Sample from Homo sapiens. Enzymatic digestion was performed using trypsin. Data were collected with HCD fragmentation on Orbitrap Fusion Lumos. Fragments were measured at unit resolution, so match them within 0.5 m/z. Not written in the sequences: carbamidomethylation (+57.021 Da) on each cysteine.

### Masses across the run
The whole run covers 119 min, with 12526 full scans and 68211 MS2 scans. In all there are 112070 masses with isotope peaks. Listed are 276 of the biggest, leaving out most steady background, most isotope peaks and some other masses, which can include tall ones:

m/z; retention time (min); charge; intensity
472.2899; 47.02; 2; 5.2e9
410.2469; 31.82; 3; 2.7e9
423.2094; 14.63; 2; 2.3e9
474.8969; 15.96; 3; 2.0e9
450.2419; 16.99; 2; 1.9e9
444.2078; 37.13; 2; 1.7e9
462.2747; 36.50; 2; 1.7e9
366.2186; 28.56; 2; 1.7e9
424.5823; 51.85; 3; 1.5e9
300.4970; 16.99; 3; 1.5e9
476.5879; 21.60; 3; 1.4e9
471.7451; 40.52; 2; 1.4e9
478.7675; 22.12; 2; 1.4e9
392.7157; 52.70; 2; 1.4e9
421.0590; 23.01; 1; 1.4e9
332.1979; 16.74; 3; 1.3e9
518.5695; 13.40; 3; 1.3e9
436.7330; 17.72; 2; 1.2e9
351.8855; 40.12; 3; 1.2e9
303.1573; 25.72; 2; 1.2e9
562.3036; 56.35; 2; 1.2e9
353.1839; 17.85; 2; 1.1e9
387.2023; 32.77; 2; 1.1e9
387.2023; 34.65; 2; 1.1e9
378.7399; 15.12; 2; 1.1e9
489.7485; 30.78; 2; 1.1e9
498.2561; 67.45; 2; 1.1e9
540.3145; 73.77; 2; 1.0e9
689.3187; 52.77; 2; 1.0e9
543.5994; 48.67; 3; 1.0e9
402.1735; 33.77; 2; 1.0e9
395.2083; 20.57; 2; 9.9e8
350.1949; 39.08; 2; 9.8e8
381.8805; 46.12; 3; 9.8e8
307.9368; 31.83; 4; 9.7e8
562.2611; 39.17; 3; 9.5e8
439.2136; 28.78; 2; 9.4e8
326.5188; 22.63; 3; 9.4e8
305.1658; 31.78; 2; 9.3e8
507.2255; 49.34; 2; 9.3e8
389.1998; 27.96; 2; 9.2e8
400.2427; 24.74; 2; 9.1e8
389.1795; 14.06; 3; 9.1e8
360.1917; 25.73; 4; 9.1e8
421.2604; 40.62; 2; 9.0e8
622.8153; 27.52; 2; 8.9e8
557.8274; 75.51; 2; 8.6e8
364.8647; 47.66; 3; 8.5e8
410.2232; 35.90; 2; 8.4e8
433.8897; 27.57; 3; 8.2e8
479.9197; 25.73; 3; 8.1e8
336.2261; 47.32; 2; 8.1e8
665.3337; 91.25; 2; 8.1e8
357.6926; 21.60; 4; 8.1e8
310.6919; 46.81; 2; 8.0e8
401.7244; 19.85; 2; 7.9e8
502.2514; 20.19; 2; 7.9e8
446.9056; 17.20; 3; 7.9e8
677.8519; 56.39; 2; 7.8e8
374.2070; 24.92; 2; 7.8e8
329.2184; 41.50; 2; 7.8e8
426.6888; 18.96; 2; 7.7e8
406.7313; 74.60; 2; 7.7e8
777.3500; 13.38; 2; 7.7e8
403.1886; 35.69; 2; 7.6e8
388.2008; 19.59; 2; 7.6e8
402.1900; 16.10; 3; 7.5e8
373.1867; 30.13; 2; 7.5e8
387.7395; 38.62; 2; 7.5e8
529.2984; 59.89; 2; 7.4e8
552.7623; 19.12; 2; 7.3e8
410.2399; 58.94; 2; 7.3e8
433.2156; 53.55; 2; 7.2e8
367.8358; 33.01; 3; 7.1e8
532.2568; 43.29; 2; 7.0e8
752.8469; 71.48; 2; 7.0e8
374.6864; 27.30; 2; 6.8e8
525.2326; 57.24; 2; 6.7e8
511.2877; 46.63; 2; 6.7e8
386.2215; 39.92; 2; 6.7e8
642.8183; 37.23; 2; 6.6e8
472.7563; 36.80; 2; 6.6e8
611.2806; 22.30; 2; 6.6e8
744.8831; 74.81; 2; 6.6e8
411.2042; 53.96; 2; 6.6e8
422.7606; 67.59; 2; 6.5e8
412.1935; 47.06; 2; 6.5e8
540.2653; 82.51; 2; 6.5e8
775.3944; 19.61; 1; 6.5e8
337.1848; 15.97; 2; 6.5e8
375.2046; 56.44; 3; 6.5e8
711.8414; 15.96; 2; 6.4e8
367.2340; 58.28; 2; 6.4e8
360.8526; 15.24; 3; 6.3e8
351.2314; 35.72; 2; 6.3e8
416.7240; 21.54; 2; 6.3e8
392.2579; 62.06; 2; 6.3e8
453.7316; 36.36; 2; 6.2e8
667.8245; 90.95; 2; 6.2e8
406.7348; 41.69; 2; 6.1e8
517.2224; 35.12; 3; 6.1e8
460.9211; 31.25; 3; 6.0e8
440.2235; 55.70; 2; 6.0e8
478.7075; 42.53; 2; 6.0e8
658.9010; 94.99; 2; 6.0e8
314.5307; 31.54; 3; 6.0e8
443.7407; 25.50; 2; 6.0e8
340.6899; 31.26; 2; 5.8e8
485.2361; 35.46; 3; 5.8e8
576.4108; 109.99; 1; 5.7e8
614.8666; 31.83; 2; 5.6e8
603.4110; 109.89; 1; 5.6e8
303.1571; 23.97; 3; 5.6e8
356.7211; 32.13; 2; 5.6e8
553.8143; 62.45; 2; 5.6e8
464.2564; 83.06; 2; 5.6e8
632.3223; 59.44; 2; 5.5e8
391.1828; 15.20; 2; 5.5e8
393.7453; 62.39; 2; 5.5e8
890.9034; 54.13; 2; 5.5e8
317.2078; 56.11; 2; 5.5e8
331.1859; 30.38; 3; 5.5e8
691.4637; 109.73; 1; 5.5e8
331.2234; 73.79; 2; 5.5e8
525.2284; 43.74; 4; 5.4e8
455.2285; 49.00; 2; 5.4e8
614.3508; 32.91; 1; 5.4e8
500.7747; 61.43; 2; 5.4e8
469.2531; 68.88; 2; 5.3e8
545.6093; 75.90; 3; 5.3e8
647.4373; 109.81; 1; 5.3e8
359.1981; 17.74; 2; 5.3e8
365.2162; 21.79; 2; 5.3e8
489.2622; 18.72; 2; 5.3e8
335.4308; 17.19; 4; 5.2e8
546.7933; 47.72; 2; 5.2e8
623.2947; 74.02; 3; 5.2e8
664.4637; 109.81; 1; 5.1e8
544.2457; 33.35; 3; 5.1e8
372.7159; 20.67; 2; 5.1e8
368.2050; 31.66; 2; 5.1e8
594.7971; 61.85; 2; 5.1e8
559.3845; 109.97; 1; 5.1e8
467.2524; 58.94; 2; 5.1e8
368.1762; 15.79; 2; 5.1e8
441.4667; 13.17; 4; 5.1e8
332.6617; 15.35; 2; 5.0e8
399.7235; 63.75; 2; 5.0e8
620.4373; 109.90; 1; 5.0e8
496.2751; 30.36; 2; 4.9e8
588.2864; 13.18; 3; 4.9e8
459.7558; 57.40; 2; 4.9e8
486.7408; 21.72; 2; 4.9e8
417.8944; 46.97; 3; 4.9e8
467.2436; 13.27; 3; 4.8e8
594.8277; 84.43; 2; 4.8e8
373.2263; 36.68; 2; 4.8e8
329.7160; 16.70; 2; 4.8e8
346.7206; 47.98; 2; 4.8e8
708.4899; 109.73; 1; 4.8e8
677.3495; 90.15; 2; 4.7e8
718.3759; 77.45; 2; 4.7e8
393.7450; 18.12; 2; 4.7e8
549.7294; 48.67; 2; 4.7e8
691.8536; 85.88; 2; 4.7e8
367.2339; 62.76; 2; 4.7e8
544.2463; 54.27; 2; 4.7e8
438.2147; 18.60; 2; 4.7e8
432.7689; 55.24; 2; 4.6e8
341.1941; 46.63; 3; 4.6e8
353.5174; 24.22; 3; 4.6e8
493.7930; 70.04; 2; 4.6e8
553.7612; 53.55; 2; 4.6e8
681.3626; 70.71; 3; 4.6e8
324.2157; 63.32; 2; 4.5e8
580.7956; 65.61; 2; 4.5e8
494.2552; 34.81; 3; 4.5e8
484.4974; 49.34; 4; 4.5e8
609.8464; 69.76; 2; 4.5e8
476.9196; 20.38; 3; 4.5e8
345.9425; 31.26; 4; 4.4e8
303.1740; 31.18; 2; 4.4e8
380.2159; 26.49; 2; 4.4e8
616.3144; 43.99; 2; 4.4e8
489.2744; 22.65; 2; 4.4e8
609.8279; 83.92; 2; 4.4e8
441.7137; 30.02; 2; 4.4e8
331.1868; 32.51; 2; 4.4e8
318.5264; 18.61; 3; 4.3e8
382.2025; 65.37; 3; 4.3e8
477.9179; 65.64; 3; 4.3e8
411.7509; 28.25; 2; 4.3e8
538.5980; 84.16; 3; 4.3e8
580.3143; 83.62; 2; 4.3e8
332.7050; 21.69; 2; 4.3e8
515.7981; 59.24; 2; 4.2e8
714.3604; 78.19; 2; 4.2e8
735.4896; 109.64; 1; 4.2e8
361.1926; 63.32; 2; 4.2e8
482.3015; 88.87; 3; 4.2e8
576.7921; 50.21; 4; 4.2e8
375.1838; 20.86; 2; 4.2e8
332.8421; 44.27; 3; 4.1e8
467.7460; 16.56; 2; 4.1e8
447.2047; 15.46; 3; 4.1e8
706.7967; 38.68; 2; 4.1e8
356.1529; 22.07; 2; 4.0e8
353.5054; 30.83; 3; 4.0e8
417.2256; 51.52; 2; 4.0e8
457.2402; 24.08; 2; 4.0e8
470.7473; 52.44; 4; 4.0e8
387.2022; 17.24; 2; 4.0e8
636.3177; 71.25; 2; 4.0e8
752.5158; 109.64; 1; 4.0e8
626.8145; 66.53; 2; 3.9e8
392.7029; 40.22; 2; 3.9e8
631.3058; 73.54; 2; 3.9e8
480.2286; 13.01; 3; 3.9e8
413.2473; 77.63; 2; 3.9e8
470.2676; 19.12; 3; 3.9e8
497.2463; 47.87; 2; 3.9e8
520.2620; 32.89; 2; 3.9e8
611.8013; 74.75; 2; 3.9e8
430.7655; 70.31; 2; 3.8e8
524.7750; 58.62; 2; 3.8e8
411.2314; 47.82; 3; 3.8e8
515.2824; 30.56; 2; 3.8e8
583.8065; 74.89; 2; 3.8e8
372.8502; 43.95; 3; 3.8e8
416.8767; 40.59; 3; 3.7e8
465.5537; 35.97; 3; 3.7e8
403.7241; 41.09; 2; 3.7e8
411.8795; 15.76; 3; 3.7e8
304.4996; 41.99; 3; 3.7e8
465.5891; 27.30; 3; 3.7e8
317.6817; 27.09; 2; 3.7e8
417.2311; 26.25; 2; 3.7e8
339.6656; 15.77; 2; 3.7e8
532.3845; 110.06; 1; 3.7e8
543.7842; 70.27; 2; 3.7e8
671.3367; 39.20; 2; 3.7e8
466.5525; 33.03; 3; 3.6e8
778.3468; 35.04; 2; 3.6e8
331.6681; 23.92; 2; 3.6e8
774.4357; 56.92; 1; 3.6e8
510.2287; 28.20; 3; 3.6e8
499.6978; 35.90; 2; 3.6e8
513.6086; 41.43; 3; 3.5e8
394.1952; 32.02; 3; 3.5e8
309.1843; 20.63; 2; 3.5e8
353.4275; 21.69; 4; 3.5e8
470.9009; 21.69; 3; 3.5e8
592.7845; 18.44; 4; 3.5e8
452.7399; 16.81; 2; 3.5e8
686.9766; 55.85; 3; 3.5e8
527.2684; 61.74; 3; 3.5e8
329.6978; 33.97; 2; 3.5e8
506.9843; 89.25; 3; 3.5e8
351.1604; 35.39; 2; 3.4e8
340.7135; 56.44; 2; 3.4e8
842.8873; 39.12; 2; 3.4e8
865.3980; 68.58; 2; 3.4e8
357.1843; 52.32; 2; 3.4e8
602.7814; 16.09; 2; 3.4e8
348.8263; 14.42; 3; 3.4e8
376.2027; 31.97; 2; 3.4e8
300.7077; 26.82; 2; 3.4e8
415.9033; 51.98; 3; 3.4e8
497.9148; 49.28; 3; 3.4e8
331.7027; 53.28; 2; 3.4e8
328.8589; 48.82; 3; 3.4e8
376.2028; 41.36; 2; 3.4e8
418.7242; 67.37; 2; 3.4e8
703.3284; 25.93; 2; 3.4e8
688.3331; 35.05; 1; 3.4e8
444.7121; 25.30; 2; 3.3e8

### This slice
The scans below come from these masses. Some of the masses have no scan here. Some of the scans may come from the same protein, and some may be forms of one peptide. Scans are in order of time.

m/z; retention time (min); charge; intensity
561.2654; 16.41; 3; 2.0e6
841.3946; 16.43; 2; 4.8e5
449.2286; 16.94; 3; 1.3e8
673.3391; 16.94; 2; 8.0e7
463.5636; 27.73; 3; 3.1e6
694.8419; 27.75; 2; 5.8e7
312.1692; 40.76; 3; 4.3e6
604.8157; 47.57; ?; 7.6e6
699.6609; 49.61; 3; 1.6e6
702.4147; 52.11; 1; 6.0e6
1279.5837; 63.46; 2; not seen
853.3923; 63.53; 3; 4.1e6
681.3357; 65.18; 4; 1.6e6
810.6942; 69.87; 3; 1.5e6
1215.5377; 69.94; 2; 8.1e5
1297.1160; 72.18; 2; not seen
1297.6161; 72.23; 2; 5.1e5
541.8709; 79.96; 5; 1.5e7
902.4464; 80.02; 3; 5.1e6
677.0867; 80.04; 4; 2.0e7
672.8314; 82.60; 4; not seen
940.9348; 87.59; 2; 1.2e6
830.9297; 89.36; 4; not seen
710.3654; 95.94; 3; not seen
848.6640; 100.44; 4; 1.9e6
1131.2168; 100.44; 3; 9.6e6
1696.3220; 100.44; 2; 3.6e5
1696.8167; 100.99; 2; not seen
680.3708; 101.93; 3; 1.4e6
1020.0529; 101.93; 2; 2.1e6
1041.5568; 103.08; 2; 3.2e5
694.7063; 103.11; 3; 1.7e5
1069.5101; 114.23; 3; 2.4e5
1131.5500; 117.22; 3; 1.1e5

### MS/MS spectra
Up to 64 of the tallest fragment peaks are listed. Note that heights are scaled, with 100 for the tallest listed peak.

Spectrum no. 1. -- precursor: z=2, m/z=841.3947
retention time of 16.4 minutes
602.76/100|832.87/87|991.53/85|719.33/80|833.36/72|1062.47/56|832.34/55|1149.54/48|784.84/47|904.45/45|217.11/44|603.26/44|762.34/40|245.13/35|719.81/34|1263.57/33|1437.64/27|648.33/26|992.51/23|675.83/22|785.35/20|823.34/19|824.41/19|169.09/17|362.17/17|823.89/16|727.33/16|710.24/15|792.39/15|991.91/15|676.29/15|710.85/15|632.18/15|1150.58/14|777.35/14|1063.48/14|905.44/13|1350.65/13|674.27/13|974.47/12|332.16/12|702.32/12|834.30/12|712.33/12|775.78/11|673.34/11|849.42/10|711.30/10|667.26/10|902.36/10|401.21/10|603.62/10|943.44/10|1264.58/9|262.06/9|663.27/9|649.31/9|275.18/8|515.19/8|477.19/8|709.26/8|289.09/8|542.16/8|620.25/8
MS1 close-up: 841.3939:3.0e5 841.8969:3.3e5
Candidate: IMSSNSASAANGNDSKK
Probability: 0.99
From: Polypyrimidine tract-binding protein 1 (PTBP1, P26599)
Peak labels:
217.11	a2
245.13	b2
275.18	y2
332.16	b3
362.17	y3
401.21	b4-18
477.19	y4
515.19	b5-18
603.26	b6-17
620.25	b6
648.33	y6
649.31	y6 M+1
663.27	a7
673.34	b7-18
674.27	b7-17
675.83	y14^2
719.33	y15^2
762.34	y7
784.84	y16^2
832.34	precursor-18^2
833.36	y8
834.30	y8 M+1
849.42	b9
902.36	b10-18
904.45	y9
905.44	y9 M+1
974.47	y10-17
991.53	y10
1062.47	y11
1063.48	y11 M+1
1149.54	y12
1150.58	y12 M+1
1263.57	y13
1264.58	y13 M+1
1350.65	y14
1437.64	y15

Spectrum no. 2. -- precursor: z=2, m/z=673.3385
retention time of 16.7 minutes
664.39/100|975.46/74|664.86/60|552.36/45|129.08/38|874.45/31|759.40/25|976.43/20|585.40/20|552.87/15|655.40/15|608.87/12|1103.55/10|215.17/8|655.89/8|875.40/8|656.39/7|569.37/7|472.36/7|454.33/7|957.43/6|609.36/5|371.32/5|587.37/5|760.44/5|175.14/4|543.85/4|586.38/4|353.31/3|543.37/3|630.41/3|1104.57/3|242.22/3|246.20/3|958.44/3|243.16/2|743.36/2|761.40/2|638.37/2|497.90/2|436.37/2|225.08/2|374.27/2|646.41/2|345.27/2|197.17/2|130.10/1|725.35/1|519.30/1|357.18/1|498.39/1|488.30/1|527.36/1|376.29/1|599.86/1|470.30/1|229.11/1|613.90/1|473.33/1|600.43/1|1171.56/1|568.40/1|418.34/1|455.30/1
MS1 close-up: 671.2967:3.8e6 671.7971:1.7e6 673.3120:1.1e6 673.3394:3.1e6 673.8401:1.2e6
Candidate: ELKTDSSPNQAR
Probability: 0.99
From: Polypyrimidine tract-binding protein 1 (PTBP1, P26599)
Peak labels:
175.14	y1
215.17	a2
243.16	b2
246.20	y2
353.31	b3-18
371.32	b3
374.27	y3
454.33	b4-18
472.36	b4
473.33	b4 M+1
488.30	y4
543.37	y10-18^2
552.36	y10^2
569.37	b5-18
585.40	y5
586.38	y5 M+1
587.37	b5
608.87	y11^2
655.40	y6-17
664.39	precursor-18^2
743.36	b7-18
759.40	y7
760.44	y7 M+1
761.40	b7
874.45	y8
875.40	y8 M+1
957.43	y9-18
975.46	y9
976.43	y9 M+1
1103.55	y10
1104.57	y10 M+1

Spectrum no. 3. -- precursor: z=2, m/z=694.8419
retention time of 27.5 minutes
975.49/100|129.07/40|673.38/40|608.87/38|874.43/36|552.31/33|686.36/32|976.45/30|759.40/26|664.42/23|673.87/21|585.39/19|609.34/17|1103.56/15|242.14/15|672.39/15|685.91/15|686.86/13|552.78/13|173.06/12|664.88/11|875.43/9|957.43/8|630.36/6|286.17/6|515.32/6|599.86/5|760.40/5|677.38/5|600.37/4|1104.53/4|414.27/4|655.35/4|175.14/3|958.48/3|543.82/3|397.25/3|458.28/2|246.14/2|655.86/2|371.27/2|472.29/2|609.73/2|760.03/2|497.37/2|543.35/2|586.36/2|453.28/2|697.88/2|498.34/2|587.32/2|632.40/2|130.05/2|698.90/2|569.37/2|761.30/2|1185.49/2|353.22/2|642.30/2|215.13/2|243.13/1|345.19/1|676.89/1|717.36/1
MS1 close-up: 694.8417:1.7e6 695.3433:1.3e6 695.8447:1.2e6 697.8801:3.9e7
Relative to scan 2, this peptide measures about 43.01 Da heavier. Shared peaks include that scan's y2, y5, y7, y8, y9, y10, y10^2 and y11^2. Shifted by that mass: scan 2's b2 to 286.17, b3 to 414.27, b4 to 515.32, b5 to 630.36.
Candidate: (+43.01)-ELKTDSSPNQAR
Probability: 0.90
From: Polypyrimidine tract-binding protein 1 (PTBP1, P26599)
Peak labels:
173.06	b1
175.14	y1
246.14	y2
286.17	b2
371.27	y7-18^2
397.25	b3-17
414.27	b3
497.37	b4-18
515.32	b4
543.35	y10-18^2
552.31	y10^2
585.39	y5
586.36	y5 M+1
608.87	y11^2
630.36	b5
655.35	y6-17
672.39	y6
685.91	precursor-18^2
717.36	b6
759.40	y7
874.43	y8
875.43	y8 M+1
957.43	y9-18
975.49	y9
976.45	y9 M+1
1103.56	y10
1104.53	y10 M+1

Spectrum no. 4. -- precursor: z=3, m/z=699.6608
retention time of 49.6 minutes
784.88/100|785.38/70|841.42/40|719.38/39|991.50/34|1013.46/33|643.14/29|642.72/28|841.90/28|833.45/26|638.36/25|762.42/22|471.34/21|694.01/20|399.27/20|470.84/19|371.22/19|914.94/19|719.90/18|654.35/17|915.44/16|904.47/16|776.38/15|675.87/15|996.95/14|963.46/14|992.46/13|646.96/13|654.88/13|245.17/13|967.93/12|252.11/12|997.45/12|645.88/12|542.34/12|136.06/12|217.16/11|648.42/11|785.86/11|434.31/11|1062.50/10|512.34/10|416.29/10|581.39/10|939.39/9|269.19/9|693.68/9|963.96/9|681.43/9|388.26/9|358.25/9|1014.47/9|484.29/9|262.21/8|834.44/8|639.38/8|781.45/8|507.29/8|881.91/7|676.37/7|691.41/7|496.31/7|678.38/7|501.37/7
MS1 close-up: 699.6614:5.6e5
Against scan 1, the neutral mass is about 415.19 Da heavier. Shared peaks include scan 1's y7, y8, y9, y10, y11, y14^2, y15^2 and y16^2.
Candidate: NGPFIMSSNSASAANGNDSKK
Probability: 0.99
From: Polypyrimidine tract-binding protein 1 (PTBP1, P26599)
Peak labels:
252.11	b3-17
269.19	b3
388.26	a4
399.27	b4-17
416.29	b4
496.31	y10^2
501.37	a5
512.34	b5-17
648.42	y6
675.87	y14^2
694.01	precursor-18^3
719.38	y15^2
762.42	y7
784.88	y16^2
833.45	y8
841.42	y17^2
904.47	y9
914.94	y18^2
963.46	y19^2
991.50	y10
992.46	y10 M+1
1062.50	y11

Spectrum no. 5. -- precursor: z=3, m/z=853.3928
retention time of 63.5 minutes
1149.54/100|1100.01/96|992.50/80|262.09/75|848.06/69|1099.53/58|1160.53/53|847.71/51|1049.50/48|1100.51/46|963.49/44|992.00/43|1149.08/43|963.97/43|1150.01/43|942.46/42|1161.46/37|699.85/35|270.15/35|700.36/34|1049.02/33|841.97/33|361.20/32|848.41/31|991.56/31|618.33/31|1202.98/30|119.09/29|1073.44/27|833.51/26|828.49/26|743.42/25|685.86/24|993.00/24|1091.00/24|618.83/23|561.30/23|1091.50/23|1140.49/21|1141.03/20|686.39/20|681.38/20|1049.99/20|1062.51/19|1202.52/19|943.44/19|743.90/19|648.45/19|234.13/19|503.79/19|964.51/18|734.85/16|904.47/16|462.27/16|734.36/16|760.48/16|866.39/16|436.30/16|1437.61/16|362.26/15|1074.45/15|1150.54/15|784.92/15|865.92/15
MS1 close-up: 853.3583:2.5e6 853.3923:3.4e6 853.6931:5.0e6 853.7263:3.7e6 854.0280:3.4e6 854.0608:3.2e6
Relative to scan 4, the neutral mass is about 461.20 Da heavier. Shared peaks include scan 4's y8, y9, y10, y11, y16^2 and y19^2.
Candidate: TCVTNGPFIMSSNSASAANGNDSKK
Probability: 0.99
From: Polypyrimidine tract-binding protein 1 (PTBP1, P26599)
Peak labels:
234.13	a2
262.09	b2
361.20	b3
362.26	y3
462.27	b4
561.30	y17^3 or b10^2
648.45	y6 or b12^2
699.85	y21^3
784.92	y16^2
833.51	y8
847.71	precursor-18^3
904.47	y9
963.49	y19^2
991.56	y10
992.00	y20^2
1049.02	y21^2
1062.51	y11
1100.01	y22^2
1149.08	y23^2
1149.54	y12
1437.61	y15

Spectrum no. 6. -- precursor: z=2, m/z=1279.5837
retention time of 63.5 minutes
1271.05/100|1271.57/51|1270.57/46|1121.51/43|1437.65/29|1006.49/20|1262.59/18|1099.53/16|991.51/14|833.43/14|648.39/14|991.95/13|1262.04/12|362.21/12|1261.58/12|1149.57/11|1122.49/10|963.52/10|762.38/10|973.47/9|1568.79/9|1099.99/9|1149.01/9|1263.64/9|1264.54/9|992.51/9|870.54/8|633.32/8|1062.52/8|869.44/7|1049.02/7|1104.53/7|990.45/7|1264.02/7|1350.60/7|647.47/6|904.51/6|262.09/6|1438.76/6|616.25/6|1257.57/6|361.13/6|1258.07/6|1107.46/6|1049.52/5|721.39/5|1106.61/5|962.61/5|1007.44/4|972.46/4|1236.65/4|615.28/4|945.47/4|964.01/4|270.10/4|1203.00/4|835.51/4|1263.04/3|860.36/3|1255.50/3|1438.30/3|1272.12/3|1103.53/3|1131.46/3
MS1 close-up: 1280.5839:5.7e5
Same neutral mass as scan 5, in a different charge state and at about the same time. The peaks in common include scan 5's y11, y12, y15, y19^2, y20^2, y21^2, y22^2 and y23^2.
Candidate: TCVTNGPFIMSSNSASAANGNDSKK
Probability: 0.99
From: Polypyrimidine tract-binding protein 1 (PTBP1, P26599)
Peak labels:
262.09	b2
361.13	b3
362.21	y3
615.28	b6-18
616.25	b6-17
633.32	b6
648.39	y6
762.38	y7
833.43	y8
860.36	b8-17
904.51	y9
962.61	a9
963.52	y19^2
972.46	b9-18
973.47	b9-17 or y10-18
990.45	b9
991.51	y10
991.95	y20^2
1049.02	y21^2
1062.52	y11
1099.53	y22^2
1103.53	b10-18
1104.53	b10-17
1121.51	b10
1122.49	b10 M+1
1149.01	y23^2
1149.57	y12
1263.64	y13
1270.57	precursor-18^2
1271.57	precursor-17^2
1350.60	y14
1437.65	y15
1568.79	y16

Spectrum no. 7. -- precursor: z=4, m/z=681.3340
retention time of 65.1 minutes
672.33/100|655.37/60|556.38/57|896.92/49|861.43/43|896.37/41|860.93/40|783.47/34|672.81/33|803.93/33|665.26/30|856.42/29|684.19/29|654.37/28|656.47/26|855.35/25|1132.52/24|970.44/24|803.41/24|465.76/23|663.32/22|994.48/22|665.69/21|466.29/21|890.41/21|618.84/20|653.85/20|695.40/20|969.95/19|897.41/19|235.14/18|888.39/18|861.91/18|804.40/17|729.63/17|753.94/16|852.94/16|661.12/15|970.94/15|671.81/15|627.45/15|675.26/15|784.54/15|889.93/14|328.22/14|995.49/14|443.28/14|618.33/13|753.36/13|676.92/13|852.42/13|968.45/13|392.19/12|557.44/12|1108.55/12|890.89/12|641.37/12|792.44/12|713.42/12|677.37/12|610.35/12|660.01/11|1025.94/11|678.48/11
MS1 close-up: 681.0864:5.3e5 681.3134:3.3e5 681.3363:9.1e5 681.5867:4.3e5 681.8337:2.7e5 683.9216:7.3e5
Candidate: KENALVQM(+15.99)ADGNQAQLAMSHLNGHK via the M+1 peak
Probability: 0.30
Close rivals: KENALVQM(+15.99)ADGNQAQLAMSHLN(+0.98)GHK 0.30; KENALVQM(+15.99)ADGN(+0.98)QAQLAMSHLNGHK 0.15; KENALVQM(+15.99)ADGNQ(+0.98)AQLAMSHLNGHK 0.05
From: Polypyrimidine tract-binding protein 1 (PTBP1, P26599), if the peptide is right
Peak labels (top candidate):
328.22	b6^2
392.19	b7^2
443.28	b4
465.76	b8^2
556.38	b5
557.44	b5 M+1
618.33	y11^2
653.85	y12^2
655.37	b6
656.47	b6 M+1
676.92	precursor-18^4
783.47	b7
784.54	b7 M+1
792.44	y7
803.41	y15^2
860.93	y16^2
896.92	y17^2
970.44	y18^2
994.48	y9
995.49	y9 M+1

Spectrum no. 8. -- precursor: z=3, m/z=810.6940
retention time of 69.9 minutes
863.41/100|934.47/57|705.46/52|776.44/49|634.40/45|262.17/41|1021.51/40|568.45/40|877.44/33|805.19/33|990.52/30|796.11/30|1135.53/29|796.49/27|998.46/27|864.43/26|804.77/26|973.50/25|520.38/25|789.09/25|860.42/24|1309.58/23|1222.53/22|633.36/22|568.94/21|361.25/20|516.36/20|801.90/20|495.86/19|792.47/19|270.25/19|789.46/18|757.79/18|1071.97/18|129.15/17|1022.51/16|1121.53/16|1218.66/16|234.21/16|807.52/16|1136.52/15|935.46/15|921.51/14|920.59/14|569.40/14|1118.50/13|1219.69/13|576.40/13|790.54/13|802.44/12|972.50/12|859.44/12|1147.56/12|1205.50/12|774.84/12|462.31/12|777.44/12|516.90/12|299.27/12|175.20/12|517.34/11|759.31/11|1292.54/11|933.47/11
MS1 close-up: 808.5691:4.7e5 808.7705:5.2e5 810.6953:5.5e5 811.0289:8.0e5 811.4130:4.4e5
Relative to scan 6, this peptide measures about 128.09 Da lighter. Recurring here: scan 6's b2, b3, b6, b9 and b10. Moved by the same mass: that scan's y3 to 234.21 (y2 here), y6 to 520.38 (y5 here), y7 to 634.40 (y6 here), y9 to 776.44 (y8 here), y10 to 863.41 (y9 here).
Candidate: TCVTNGPFIMSSNSASAANGNDSK
Probability: 0.99
From: Polypyrimidine tract-binding protein 1 (PTBP1, P26599)
Peak labels:
129.15	y1-18
175.20	y3^2
234.21	y2
262.17	b2
361.25	b3
462.31	b4
520.38	y5
568.45	y12^2
576.40	b5
633.36	b6
634.40	y6
705.46	y7 or b13^2
776.44	y8
804.77	precursor-18^3
859.44	b8-18
860.42	b8-17
863.41	y9
864.43	y9 M+1
877.44	b8
934.47	y10
935.46	y10 M+1
972.50	b9-18
973.50	b9-17
990.52	b9
1021.51	y11
1022.51	y11 M+1
1118.50	y12-17
1121.53	b10
1135.53	y12
1136.52	y12 M+1
1205.50	y13-17
1222.53	y13
1292.54	y14-17
1309.58	y14

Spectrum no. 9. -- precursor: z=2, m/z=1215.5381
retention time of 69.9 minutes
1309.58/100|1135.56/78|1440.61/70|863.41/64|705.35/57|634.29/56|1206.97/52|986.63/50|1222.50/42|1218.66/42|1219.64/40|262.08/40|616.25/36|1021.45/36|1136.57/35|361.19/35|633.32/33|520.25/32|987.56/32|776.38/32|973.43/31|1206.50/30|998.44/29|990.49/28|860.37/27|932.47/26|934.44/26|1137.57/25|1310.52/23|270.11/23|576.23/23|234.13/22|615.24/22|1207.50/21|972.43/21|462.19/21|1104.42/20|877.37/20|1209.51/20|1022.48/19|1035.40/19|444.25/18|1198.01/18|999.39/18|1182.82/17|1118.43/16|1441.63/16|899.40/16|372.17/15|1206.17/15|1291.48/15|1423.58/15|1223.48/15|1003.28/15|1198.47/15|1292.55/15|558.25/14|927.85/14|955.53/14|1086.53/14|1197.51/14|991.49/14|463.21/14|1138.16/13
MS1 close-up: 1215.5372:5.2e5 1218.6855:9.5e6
Same neutral mass as scan 8, at another charge and at about the same time. The peaks in common include scan 8's y6, y8, y9, y10, y11, y12, y13 and y14.
Candidate: TCVTNGPFIMSSNSASAANGNDSK
Probability: 0.99
From: Polypyrimidine tract-binding protein 1 (PTBP1, P26599)
Peak labels:
234.13	y2 or a2
262.08	b2
361.19	b3
444.25	b4-18
462.19	b4
463.21	y4
520.25	y5
558.25	b5-18
576.23	b5
615.24	b6-18
616.25	b6-17 or y6-18
633.32	b6
634.29	y6
705.35	y7
776.38	y8
860.37	b8-17
863.41	y9
877.37	b8
899.40	y18^2
927.85	y19^2
934.44	y10
972.43	b9-18
973.43	b9-17
990.49	b9
991.49	b9 M+1
1021.45	y11
1022.48	y11 M+1
1035.40	y21^2
1104.42	b10-17
1135.56	y12
1136.57	y12 M+1
1206.97	precursor-18^2
1222.50	y13
1223.48	y13 M+1
1309.58	y14
1310.52	y14 M+1
1423.58	y15-17
1440.61	y15
1441.63	y15 M+1

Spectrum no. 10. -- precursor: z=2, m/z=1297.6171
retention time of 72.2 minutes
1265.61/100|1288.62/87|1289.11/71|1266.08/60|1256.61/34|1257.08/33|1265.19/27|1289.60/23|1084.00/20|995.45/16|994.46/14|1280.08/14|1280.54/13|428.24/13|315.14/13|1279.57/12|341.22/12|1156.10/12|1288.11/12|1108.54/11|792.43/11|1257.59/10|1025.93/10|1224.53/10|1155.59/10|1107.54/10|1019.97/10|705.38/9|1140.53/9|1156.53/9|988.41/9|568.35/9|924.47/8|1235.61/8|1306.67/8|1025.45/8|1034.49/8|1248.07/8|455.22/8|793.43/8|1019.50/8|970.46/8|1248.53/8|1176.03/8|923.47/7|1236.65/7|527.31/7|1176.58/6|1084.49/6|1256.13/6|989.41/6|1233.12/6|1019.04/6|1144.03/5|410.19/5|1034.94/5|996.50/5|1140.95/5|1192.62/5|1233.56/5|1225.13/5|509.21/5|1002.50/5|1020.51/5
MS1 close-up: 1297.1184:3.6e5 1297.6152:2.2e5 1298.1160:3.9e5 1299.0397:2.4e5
Candidate: ENALVQM(+15.99)ADGNQAQLAMSHLNGHK via the M+1 peak
Probability: 0.35
Close rivals: ENALVQM(+15.99)ADGN(+0.98)QAQLAMSHLNGHK 0.35; ENALVQM(+15.99)ADGNQ(+0.98)AQLAMSHLNGHK 0.20; ENALVQ(+0.98)M(+15.99)ADGNQAQLAMSHLNGHK 0.05
From: Polypyrimidine tract-binding protein 1 (PTBP1, P26599)
Peak labels (top candidate):
315.14	b3
341.22	y3
410.19	b4-18
428.24	b4
455.22	y4
509.21	b5-18
527.31	b5
568.35	y5
705.38	y6
792.43	y7
923.47	y8
970.46	b9-18
988.41	b9
989.41	b9 M+1
994.46	y9
1084.00	y20^2
1107.54	y10
1140.53	y21^2
1155.59	b22^2
1235.61	y11
1236.65	y11 M+1
1288.11	precursor-18^2
1306.67	y12

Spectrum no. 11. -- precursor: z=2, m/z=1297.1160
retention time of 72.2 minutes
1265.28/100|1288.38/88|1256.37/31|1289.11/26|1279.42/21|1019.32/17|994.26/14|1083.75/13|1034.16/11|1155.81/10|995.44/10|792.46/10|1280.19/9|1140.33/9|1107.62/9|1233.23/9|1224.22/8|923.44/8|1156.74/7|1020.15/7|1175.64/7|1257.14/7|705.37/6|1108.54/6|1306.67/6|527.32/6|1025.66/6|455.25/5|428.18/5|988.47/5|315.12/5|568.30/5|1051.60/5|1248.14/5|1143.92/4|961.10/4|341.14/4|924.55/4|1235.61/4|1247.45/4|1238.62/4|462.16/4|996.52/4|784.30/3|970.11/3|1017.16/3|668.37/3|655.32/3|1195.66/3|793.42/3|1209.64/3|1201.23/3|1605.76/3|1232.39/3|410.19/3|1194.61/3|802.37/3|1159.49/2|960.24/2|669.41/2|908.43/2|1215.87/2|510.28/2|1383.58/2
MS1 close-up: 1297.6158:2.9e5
Candidate: ENALVQM(+15.99)ADGNQAQLAMSHLNGHK
Probability: 0.99
From: Polypyrimidine tract-binding protein 1 (PTBP1, P26599)
Peak labels:
315.12	b3
341.14	y3
410.19	b4-18
428.18	b4
455.25	y4
510.28	b5-17
527.32	b5
568.30	y5
655.32	b6
705.37	y6
784.30	b7-18
792.46	y7
793.42	y7 M+1
802.37	b7
923.44	y8
924.55	y8 M+1
970.11	y18^2
988.47	b9
1034.16	y19^2
1083.75	y20^2
1107.62	y10
1108.54	y10 M+1
1140.33	y21^2
1155.81	b22^2
1159.49	b11
1175.64	y22^2
1235.61	y11
1288.38	precursor-18^2
1306.67	y12
1605.76	y15

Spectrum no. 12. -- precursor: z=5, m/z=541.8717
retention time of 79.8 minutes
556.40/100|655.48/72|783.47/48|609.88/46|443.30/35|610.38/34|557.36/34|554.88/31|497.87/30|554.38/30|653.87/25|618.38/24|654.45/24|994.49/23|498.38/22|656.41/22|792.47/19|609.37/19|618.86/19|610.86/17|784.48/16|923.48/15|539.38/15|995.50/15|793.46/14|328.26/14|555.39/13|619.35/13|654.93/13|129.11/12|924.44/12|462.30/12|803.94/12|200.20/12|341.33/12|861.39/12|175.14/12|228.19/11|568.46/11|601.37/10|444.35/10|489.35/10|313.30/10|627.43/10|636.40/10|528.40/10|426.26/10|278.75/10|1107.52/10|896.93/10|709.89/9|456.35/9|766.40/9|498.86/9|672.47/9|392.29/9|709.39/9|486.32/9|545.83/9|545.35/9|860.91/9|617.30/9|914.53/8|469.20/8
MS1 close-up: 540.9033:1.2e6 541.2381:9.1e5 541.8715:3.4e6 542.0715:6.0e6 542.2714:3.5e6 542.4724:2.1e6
Against scan 11, this peptide measures about 112.10 Da heavier. The peaks in common include scan 11's y3, y5, y7, y8 and y10. Moved by the same mass: that scan's b7 to 914.53 (b8 here).
Candidate: KENALVQMADGNQAQLAMSHLNGHK
Probability: 0.99
From: Polypyrimidine tract-binding protein 1 (PTBP1, P26599)
Peak labels:
129.11	y1-18
228.19	y4^2
278.75	b5^2
328.26	b6^2
341.33	y3
392.29	b7^2
426.26	b4-17
443.30	b4
444.35	b4 M+1
462.30	y8^2
497.87	y9^2
528.40	a5
539.38	b5-17
554.38	y10^2
556.40	b5
557.36	b5 M+1
568.46	y5
618.38	y11^2
627.43	a6 or b12-18^2
636.40	b12^2
653.87	y12^2
655.48	b6
656.41	b6 M+1
783.47	b7
784.48	b7 M+1
792.47	y7
860.91	y16^2
914.53	b8
923.48	y8
994.49	y9
995.50	y9 M+1
1107.52	y10

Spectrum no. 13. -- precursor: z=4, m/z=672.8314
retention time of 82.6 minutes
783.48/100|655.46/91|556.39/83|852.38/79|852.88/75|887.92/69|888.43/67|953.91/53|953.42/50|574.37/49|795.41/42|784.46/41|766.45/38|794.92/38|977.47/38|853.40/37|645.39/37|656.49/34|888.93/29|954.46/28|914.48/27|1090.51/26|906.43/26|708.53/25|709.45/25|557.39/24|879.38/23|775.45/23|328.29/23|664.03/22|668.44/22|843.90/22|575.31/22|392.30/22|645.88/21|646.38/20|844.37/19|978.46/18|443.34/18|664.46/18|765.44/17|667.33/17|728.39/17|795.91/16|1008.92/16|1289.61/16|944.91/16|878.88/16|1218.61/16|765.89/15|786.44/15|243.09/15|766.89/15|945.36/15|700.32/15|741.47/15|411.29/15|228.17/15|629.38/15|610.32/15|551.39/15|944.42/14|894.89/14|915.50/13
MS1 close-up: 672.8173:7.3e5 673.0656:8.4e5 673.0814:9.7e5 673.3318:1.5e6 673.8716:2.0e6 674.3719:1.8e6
Compared with scan 12, the neutral mass is about 17.03 Da lighter. Recurring here: scan 12's b4, b5, b6, b6^2, b7, b7^2 and b8. Moved by the same mass: that scan's y5 to 551.39, y7 to 775.45, y8 to 906.43, y9 to 977.47, y10 to 1090.51.
Candidate: KENALVQMADGNQAQLAMSHLN(-17.03)GHK
Probability: 0.65
From: Polypyrimidine tract-binding protein 1 (PTBP1, P26599), if the peptide is right
Peak labels:
328.29	b6^2
392.30	b7^2
443.34	b4
551.39	y5
556.39	b5
557.39	b5 M+1
645.39	y12^2
655.46	b6
656.49	b6 M+1
668.44	precursor-18^4
700.32	b13^2 or y13-18^2
765.44	b7-18
766.45	y14^2
775.45	y7
783.48	b7
784.46	b7 M+1
794.92	y15^2
852.38	y16^2
878.88	y17-18^2
887.92	y17^2
906.43	y8
914.48	b8
915.50	b8 M+1
944.42	y18-18^2
953.91	y18^2
977.47	y9
978.46	y9 M+1
1090.51	y10
1218.61	y11
1289.61	y12

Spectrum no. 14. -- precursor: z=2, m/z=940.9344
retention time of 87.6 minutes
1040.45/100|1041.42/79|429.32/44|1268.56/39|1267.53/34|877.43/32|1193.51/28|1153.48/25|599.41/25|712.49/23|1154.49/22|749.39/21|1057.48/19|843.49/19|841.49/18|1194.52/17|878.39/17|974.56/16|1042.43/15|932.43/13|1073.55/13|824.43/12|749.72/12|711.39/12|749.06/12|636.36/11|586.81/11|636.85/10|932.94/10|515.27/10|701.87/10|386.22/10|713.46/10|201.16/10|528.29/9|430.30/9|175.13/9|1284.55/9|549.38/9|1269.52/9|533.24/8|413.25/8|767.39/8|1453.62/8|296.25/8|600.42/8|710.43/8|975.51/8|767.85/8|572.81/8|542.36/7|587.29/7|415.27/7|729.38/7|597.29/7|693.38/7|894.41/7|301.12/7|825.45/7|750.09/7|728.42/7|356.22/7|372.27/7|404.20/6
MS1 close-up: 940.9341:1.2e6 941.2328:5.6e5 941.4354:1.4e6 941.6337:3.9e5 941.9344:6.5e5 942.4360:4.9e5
Candidate: LSLDGQNIYN(-17.03)ACCTLR
Probability: 0.65
From: Polypyrimidine tract-binding protein 1 (PTBP1, P26599), if the peptide is right
Peak labels:
175.13	y1
201.16	b2
296.25	b3-18
372.27	y3-17
429.32	b4
430.30	b4 M+1
549.38	y4
597.29	b6-17
710.43	b7-18
711.39	b7-17
728.42	b7
824.43	b8-17
825.45	b8-17 M+1
841.49	b8
877.43	y7
878.39	y7 M+1
1040.45	y8
1041.42	y8 M+1
1073.55	a10
1153.48	y9
1154.49	y9 M+1
1267.53	y10

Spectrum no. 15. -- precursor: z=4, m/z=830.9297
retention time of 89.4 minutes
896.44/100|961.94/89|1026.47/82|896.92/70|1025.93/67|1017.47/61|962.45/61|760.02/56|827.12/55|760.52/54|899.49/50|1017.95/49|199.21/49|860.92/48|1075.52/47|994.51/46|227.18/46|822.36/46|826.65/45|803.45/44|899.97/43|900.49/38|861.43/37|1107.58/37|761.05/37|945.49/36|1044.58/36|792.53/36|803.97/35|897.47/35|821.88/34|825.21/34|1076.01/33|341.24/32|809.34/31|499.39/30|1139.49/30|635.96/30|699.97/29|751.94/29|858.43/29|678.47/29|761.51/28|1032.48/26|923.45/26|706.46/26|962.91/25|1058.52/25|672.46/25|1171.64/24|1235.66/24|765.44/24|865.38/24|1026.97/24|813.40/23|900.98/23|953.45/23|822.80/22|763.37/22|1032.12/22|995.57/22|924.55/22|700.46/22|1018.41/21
Against scan 12, this peptide measures about 615.37 Da heavier. Shared peaks include scan 12's y3, y7, y8, y9, y10 and y16^2. Shifted by that mass, divided by the ion's charge: that scan's b4 to 1058.52 (b9 here), b5 to 1171.64 (b10 here), b7^2 to 699.97 (b12^2 here), y12^2 to 961.94 (y18^2 here).
Candidate: ILFNKKENALVQMADGNQAQLAMSHLNGHK
Probability: 0.99
From: Polypyrimidine tract-binding protein 1 (PTBP1, P26599)
Peak labels:
199.21	a2
227.18	b2
341.24	y3
635.96	b11^2 or y18-18^3
672.46	b18^3
699.97	b12^2
765.44	b13^2
792.53	y7
803.45	y15^2
826.65	precursor-18^4
858.43	b15^2
860.92	y16^2
896.44	y17^2
923.45	y8
945.49	y26^3
961.94	y18^2
994.51	y9
995.57	y9 M+1
1026.47	y19^2
1032.48	y28^3
1058.52	b9
1075.52	y20^2
1107.58	y10
1171.64	b10
1235.66	y11

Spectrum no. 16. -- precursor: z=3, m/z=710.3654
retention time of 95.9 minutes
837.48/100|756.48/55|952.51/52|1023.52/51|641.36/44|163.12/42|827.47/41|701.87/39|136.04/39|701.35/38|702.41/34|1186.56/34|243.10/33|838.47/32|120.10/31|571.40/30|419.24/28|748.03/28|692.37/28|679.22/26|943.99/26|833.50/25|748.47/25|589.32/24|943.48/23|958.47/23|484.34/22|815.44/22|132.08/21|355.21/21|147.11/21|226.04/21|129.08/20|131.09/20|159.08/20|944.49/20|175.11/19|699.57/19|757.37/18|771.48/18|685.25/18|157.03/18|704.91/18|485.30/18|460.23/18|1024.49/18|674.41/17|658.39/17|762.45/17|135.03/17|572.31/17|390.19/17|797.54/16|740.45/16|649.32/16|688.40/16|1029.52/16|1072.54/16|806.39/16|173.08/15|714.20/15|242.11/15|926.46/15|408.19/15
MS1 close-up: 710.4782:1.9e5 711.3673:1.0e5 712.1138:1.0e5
Candidate: NQFQALLQYADPVSAQHAK
Probability: 0.99
From: Polypyrimidine tract-binding protein 1 (PTBP1, P26599)
Peak labels:
120.10	F immonium
129.08	y1-18
136.04	Y immonium
147.11	y1
243.10	b2
355.21	y3
390.19	b3
419.24	y8^2
589.32	b5
641.36	y6
674.41	a6
740.45	y7
797.54	b7-18 or y15-18^2
806.39	y15^2
815.44	b7
837.48	y8
838.47	y8 M+1
926.46	b8-17
943.48	b8
943.99	y17^2
952.51	y9
1023.52	y10
1024.49	y10 M+1
1186.56	y11

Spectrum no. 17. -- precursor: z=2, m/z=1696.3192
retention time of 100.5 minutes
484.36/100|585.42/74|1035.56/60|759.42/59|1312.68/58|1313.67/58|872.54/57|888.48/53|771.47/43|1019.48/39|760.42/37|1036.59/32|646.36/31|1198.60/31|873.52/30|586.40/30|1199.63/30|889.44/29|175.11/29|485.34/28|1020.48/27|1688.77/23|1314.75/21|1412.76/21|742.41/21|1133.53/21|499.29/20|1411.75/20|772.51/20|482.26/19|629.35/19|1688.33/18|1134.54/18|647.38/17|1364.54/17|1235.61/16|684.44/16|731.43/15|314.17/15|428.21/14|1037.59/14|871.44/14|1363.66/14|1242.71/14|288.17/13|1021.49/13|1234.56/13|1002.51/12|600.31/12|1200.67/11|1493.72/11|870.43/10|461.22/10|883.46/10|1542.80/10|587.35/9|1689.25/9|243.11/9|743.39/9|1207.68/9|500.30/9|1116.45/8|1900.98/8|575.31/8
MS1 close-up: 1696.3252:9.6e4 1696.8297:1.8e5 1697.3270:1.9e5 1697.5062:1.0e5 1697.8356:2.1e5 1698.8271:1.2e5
Candidate: GKNQAFIEMNTEEAANTMVNYYTSVTPVLR
Probability: 0.99
From: Polypyrimidine tract-binding protein 1 (PTBP1, P26599)
Peak labels:
175.11	y1
288.17	y2
428.21	b4
482.26	b5-17
484.36	y4
485.34	y4 M+1
499.29	b5
500.30	b5 M+1
585.42	y5
586.40	y5 M+1
629.35	b6-17
646.36	b6
647.38	b6 M+1
684.44	y6
731.43	a7
742.41	b7-17
743.39	b7-17 M+1
759.42	b7
760.42	b7 M+1
771.47	y7
772.51	y7 M+1
870.43	b8-18
871.44	b8-17
872.54	y8
873.52	y8 M+1
888.48	b8
889.44	b8 M+1
1002.51	b9-17
1019.48	b9
1020.48	b9 M+1
1035.56	y9
1036.59	y9 M+1
1116.45	b10-17
1133.53	b10
1134.54	b10 M+1
1198.60	y10
1234.56	b11
1312.68	y11
1313.67	y11 M+1
1363.66	b12
1411.75	y12
1412.76	y12 M+1
1542.80	y13

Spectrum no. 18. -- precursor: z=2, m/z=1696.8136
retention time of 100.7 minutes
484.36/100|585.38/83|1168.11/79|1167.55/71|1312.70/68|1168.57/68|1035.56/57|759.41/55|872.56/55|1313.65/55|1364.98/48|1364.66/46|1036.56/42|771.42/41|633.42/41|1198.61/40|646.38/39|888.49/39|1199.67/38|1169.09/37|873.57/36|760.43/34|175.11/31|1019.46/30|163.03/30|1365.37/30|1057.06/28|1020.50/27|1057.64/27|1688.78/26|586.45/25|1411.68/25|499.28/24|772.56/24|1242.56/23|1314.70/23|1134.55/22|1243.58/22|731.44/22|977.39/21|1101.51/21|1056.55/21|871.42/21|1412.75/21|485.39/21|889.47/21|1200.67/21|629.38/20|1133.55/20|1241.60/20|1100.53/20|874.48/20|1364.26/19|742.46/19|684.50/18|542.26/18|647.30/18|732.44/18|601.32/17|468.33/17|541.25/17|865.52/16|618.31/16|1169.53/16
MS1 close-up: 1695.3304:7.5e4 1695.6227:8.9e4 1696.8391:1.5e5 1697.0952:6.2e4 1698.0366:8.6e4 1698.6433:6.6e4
Compared with scan 17, the neutral mass is about 0.99 Da heavier. The peaks in common include that scan's y5, y6, y7, y8, y9, y10, y11 and y12.
Candidate: GKNQAFIEMN(+0.98)TEEAANTMVNYYTSVTPVLR
Probability: 0.65
Close rivals: GKNQAFIEMNTEEAANTMVN(+0.98)YYTSVTPVLR 0.10; GKN(+0.98)QAFIEMNTEEAANTMVNYYTSVTPVLR 0.05
From: Polypyrimidine tract-binding protein 1 (PTBP1, P26599)
Peak labels (top candidate):
175.11	y1
484.36	y4
485.39	y4 M+1
499.28	b5
585.38	y5
586.45	y5 M+1
618.31	a6
629.38	b6-17
646.38	b6
647.30	b6 M+1
684.50	y6
731.44	a7
742.46	b7-17
759.41	b7
760.43	b7 M+1
771.42	y7
772.56	y7 M+1
871.42	b8-17
872.56	y8
873.57	y8 M+1
888.49	b8
889.47	b8 M+1
1019.46	b9
1035.56	y9
1036.56	y9 M+1
1134.55	b10
1198.61	y10
1199.67	y10 M+1
1312.70	y11
1313.65	y11 M+1
1364.66	b12
1365.37	y24-18^2
1411.68	y12
1412.75	y12 M+1
1688.78	precursor-17^2

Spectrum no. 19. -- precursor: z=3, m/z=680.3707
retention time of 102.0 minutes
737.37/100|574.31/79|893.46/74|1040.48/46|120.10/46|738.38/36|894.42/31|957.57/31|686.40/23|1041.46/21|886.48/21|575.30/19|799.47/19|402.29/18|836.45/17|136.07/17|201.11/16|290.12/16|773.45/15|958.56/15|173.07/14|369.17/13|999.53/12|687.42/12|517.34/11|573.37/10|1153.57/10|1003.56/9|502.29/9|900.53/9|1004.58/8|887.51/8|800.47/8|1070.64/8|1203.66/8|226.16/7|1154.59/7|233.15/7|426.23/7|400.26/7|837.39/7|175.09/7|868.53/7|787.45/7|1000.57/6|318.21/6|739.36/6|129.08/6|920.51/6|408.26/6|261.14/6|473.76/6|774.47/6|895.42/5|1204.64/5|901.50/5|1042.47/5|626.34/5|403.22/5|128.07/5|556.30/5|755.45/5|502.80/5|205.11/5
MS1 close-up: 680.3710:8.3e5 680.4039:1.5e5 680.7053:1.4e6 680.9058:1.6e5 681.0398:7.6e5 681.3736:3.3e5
Candidate: VTPQSLFILFGVYGDVQR
Probability: 0.99
From: Polypyrimidine tract-binding protein 1 (PTBP1, P26599)
Peak labels:
120.10	F immonium
136.07	Y immonium
173.07	a2
175.09	y1
201.11	b2
369.17	y6^2
402.29	y3
403.22	y3 M+1
408.26	b4-18
426.23	b4
517.34	y4
556.30	y5-18
574.31	y5
575.30	y5 M+1
626.34	b6
737.37	y6
738.38	y6 M+1
773.45	b7
774.47	b7 M+1
836.45	y7
837.39	y7 M+1
868.53	b8-18
886.48	b8
887.51	b8 M+1
893.46	y8
894.42	y8 M+1
999.53	b9
1000.57	b9 M+1
1040.48	y9
1041.46	y9 M+1
1153.57	y10
1154.59	y10 M+1
1203.66	b11
1204.64	b11 M+1

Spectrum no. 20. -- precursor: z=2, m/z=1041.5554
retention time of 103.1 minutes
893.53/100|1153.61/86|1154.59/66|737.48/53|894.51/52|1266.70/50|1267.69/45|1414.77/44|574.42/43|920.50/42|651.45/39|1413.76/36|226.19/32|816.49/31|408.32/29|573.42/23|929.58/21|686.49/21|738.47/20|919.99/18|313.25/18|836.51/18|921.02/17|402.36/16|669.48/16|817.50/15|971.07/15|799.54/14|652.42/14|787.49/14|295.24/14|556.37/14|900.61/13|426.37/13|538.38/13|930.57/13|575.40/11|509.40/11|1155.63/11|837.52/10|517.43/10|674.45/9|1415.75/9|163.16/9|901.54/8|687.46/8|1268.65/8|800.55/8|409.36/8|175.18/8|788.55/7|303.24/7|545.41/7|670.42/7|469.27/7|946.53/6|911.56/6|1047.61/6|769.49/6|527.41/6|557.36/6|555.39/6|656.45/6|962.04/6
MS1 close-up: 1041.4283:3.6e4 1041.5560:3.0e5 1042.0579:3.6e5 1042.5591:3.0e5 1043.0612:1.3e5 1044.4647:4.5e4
Relative to scan 19, the neutral mass is about 43.01 Da heavier. The peaks in common include that scan's y1, y3, y4, y5, y6, y7, y8 and y10. Moved by the same mass: that scan's b4 to 469.27, b6 to 669.48, b7 to 816.49, b8 to 929.58.
Candidate: (+43.01)-VTPQSLFILFGVYGDVQR
Probability: 0.80
From: Polypyrimidine tract-binding protein 1 (PTBP1, P26599), if the peptide is right
Peak labels:
175.18	y1
226.19	b2-18
303.24	y2
313.25	a3
402.36	y3
469.27	b4
517.43	y4
538.38	b5-18
556.37	b5
574.42	y5
575.40	y5 M+1
651.45	b6-18
669.48	b6
670.42	b6 M+1
737.48	y6
738.47	y6 M+1
799.54	b7-17
800.55	b7-17 M+1
816.49	b7
817.50	b7 M+1
836.51	y7
837.52	y7 M+1
893.53	y8
894.51	y8 M+1
911.56	b8-18
919.99	y16^2
929.58	b8
930.57	b8 M+1
1153.61	y10
1154.59	y10 M+1
1266.70	y11
1267.69	y11 M+1
1413.76	y12

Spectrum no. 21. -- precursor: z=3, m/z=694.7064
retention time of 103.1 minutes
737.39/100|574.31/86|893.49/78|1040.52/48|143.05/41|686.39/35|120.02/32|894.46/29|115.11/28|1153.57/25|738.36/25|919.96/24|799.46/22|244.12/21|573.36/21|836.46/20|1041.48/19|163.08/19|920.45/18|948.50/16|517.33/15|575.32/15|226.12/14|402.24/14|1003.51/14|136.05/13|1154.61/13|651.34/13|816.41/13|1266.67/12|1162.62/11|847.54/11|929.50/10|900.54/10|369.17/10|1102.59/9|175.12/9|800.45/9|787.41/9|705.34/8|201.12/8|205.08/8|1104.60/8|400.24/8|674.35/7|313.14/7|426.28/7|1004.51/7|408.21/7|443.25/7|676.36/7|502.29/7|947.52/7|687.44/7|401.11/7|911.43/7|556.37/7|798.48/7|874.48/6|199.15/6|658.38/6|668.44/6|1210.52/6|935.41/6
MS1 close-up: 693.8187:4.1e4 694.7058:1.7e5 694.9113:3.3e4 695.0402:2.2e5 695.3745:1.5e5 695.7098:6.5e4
Relative to scan 19, the neutral mass is about 43.01 Da heavier. The peaks in common include scan 19's y4, y5, y6, y6^2, y7, y8, y9 and y10. Moved by the same mass: that scan's b2 to 244.12, b7 to 816.41, b8 to 929.50.
Candidate: (+43.01)-VTPQSLFILFGVYGDVQR
Probability: 0.70
From: Polypyrimidine tract-binding protein 1 (PTBP1, P26599), if the peptide is right
Peak labels:
115.11	a1
120.02	F immonium
136.05	Y immonium
143.05	b1
175.12	y1
226.12	b2-18
244.12	b2
313.14	a3
369.17	y6^2
402.24	y3
517.33	y4
574.31	y5
575.32	y5 M+1
651.34	b6-18
737.39	y6
738.36	y6 M+1
799.46	b7-17
800.45	b7-17 M+1
816.41	b7
836.46	y7
893.49	y8
894.46	y8 M+1
919.96	y16^2
929.50	b8
1040.52	y9
1041.48	y9 M+1
1153.57	y10
1154.61	y10 M+1
1266.67	y11

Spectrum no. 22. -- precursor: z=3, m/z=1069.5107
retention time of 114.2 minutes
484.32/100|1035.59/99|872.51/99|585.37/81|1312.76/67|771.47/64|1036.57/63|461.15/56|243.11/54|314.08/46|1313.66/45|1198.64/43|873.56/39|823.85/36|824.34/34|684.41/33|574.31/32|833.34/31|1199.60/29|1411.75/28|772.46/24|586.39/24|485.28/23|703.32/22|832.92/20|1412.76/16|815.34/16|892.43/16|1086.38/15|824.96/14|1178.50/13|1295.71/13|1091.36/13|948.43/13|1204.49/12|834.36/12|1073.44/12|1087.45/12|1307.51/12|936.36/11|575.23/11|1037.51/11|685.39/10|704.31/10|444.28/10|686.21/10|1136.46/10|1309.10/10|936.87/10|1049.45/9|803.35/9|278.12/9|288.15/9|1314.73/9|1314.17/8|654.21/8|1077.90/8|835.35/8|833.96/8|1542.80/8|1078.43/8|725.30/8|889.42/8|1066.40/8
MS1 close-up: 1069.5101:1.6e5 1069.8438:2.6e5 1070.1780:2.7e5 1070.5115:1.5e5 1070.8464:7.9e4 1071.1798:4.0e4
Against scan 17, this peptide measures about 185.11 Da lighter. Recurring here: that scan's y6, y7, y8, y9, y10, y11, y12 and y13. Moved by the same mass: scan 17's b4 to 243.11 (b2 here), b5 to 314.08 (b3 here), b6 to 461.15 (b4 here), b7 to 574.31 (b5 here), b8 to 703.32 (b6 here).
Candidate: NQAFIEMNTEEAANTMVNYYTSVTPVLR
Probability: 0.99
From: Polypyrimidine tract-binding protein 1 (PTBP1, P26599)
Peak labels:
243.11	b2
288.15	y2
314.08	b3
461.15	b4
484.32	y4
485.28	y4 M+1
574.31	b5
575.23	b5 M+1
585.37	y5
586.39	y5 M+1
684.41	y6
685.39	y6 M+1
703.32	b6
704.31	b6 M+1
725.30	b13^2
771.47	y7
772.46	y7 M+1
823.85	b15-18^2
833.34	b15^2
872.51	y8
873.56	y8 M+1
889.42	b16-18^2
948.43	b8
1035.59	y9
1036.57	y9 M+1
1049.45	b9
1078.43	b19-17^2
1086.38	b19^2
1178.50	b10
1198.64	y10
1199.60	y10 M+1
1295.71	y11-17
1307.51	b11
1312.76	y11
1313.66	y11 M+1
1411.75	y12
1412.76	y12 M+1
1542.80	y13

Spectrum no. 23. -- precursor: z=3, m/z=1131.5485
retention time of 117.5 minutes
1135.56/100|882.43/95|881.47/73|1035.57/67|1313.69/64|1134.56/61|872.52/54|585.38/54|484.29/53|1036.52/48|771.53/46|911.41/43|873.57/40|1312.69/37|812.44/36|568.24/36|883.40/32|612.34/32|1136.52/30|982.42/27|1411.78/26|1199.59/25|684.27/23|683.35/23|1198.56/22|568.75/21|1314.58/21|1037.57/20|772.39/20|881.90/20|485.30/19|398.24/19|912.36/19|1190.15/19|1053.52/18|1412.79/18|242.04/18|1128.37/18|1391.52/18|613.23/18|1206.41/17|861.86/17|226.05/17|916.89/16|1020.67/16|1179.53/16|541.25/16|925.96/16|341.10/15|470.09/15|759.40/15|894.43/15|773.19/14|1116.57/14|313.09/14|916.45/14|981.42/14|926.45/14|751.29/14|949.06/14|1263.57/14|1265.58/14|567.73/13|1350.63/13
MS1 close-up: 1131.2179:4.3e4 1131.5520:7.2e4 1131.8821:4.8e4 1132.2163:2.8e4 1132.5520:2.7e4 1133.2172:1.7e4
Compared with scan 17, this peptide measures about 1.00 Da heavier. The peaks in common include scan 17's y4, y5, y7, y8, y9, y10, y11 and y12.
Candidate: GKNQAFIEMN(+0.98)TEEAANTMVNYYTSVTPVLR
Probability: 0.60
Close rivals: GKN(+0.98)QAFIEMNTEEAANTMVNYYTSVTPVLR 0.10; GKNQAFIEMNTEEAANTMVNYYTSVTPVLR via the M+1 peak 0.10
From: Polypyrimidine tract-binding protein 1 (PTBP1, P26599), if the peptide is right
Peak labels (top candidate):
484.29	y4
485.30	y4 M+1
567.73	b10^2
585.38	y5
759.40	b7
771.53	y7
772.39	y7 M+1
872.52	y8
916.89	b17-18^2
925.96	b17^2
982.42	b18-18^2
1035.57	y9
1036.52	y9 M+1
1116.57	b10-18
1134.56	b10
1179.53	b21^2
1198.56	y10
1312.69	y11
1411.78	y12
1412.79	y12 M+1

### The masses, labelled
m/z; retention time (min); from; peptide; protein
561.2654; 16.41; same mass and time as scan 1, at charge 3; IMSSNSASAANGNDSKK; PTBP1
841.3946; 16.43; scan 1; IMSSNSASAANGNDSKK; PTBP1
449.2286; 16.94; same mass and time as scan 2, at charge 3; ELKTDSSPNQAR; PTBP1
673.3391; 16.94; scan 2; ELKTDSSPNQAR; PTBP1
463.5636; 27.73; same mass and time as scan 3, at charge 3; (+43.01)-ELKTDSSPNQAR; PTBP1
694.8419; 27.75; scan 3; (+43.01)-ELKTDSSPNQAR; PTBP1
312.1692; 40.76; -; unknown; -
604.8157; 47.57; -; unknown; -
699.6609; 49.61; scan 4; NGPFIMSSNSASAANGNDSKK; PTBP1
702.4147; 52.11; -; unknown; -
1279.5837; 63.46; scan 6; TCVTNGPFIMSSNSASAANGNDSKK; PTBP1
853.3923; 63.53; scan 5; TCVTNGPFIMSSNSASAANGNDSKK; PTBP1
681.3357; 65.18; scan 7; KENALVQM(+15.99)ADGNQAQLAMSHLNGHK via the M+1 peak (only a guess); PTBP1, if the peptide is right
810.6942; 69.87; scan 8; TCVTNGPFIMSSNSASAANGNDSK; PTBP1
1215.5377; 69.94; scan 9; TCVTNGPFIMSSNSASAANGNDSK; PTBP1
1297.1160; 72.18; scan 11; ENALVQM(+15.99)ADGNQAQLAMSHLNGHK; PTBP1
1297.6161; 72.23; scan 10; ENALVQM(+15.99)ADGNQAQLAMSHLNGHK via the M+1 peak (uncertain); PTBP1
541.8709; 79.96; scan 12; KENALVQMADGNQAQLAMSHLNGHK; PTBP1
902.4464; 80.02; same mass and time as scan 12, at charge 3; KENALVQMADGNQAQLAMSHLNGHK; PTBP1
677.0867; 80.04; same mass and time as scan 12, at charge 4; KENALVQMADGNQAQLAMSHLNGHK; PTBP1
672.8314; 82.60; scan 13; KENALVQMADGNQAQLAMSHLN(-17.03)GHK (uncertain); PTBP1, if the peptide is right
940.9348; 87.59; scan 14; LSLDGQNIYN(-17.03)ACCTLR (uncertain); PTBP1, if the peptide is right
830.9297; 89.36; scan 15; ILFNKKENALVQMADGNQAQLAMSHLNGHK; PTBP1
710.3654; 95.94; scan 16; NQFQALLQYADPVSAQHAK; PTBP1
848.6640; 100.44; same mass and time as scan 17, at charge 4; GKNQAFIEMNTEEAANTMVNYYTSVTPVLR; PTBP1
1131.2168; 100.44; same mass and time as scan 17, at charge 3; GKNQAFIEMNTEEAANTMVNYYTSVTPVLR; PTBP1
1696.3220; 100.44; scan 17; GKNQAFIEMNTEEAANTMVNYYTSVTPVLR; PTBP1
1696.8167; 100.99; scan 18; GKNQAFIEMN(+0.98)TEEAANTMVNYYTSVTPVLR (site uncertain); PTBP1
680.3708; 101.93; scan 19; VTPQSLFILFGVYGDVQR; PTBP1
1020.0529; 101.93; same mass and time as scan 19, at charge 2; VTPQSLFILFGVYGDVQR; PTBP1
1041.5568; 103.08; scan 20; (+43.01)-VTPQSLFILFGVYGDVQR (uncertain); PTBP1, if the peptide is right
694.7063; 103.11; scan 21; (+43.01)-VTPQSLFILFGVYGDVQR (uncertain); PTBP1, if the peptide is right
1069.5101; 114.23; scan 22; NQAFIEMNTEEAANTMVNYYTSVTPVLR; PTBP1
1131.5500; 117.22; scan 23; GKNQAFIEMN(+0.98)TEEAANTMVNYYTSVTPVLR (uncertain); PTBP1, if the peptide is right

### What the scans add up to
- Scans 1, 2, 3, 4, 5, 6, 8, 9, 10, 11, 12, 15, 16, 17, 18, 19 and 22: 12 peptides of Polypyrimidine tract-binding protein 1 (PTBP1, P26599). These scans cover residues 22-46, 93-122, 135-146, 220-238, 375-392 and 395-424 of its 557 residues. Scans 7, 13, 14, 20, 21 and 23 may belong here too.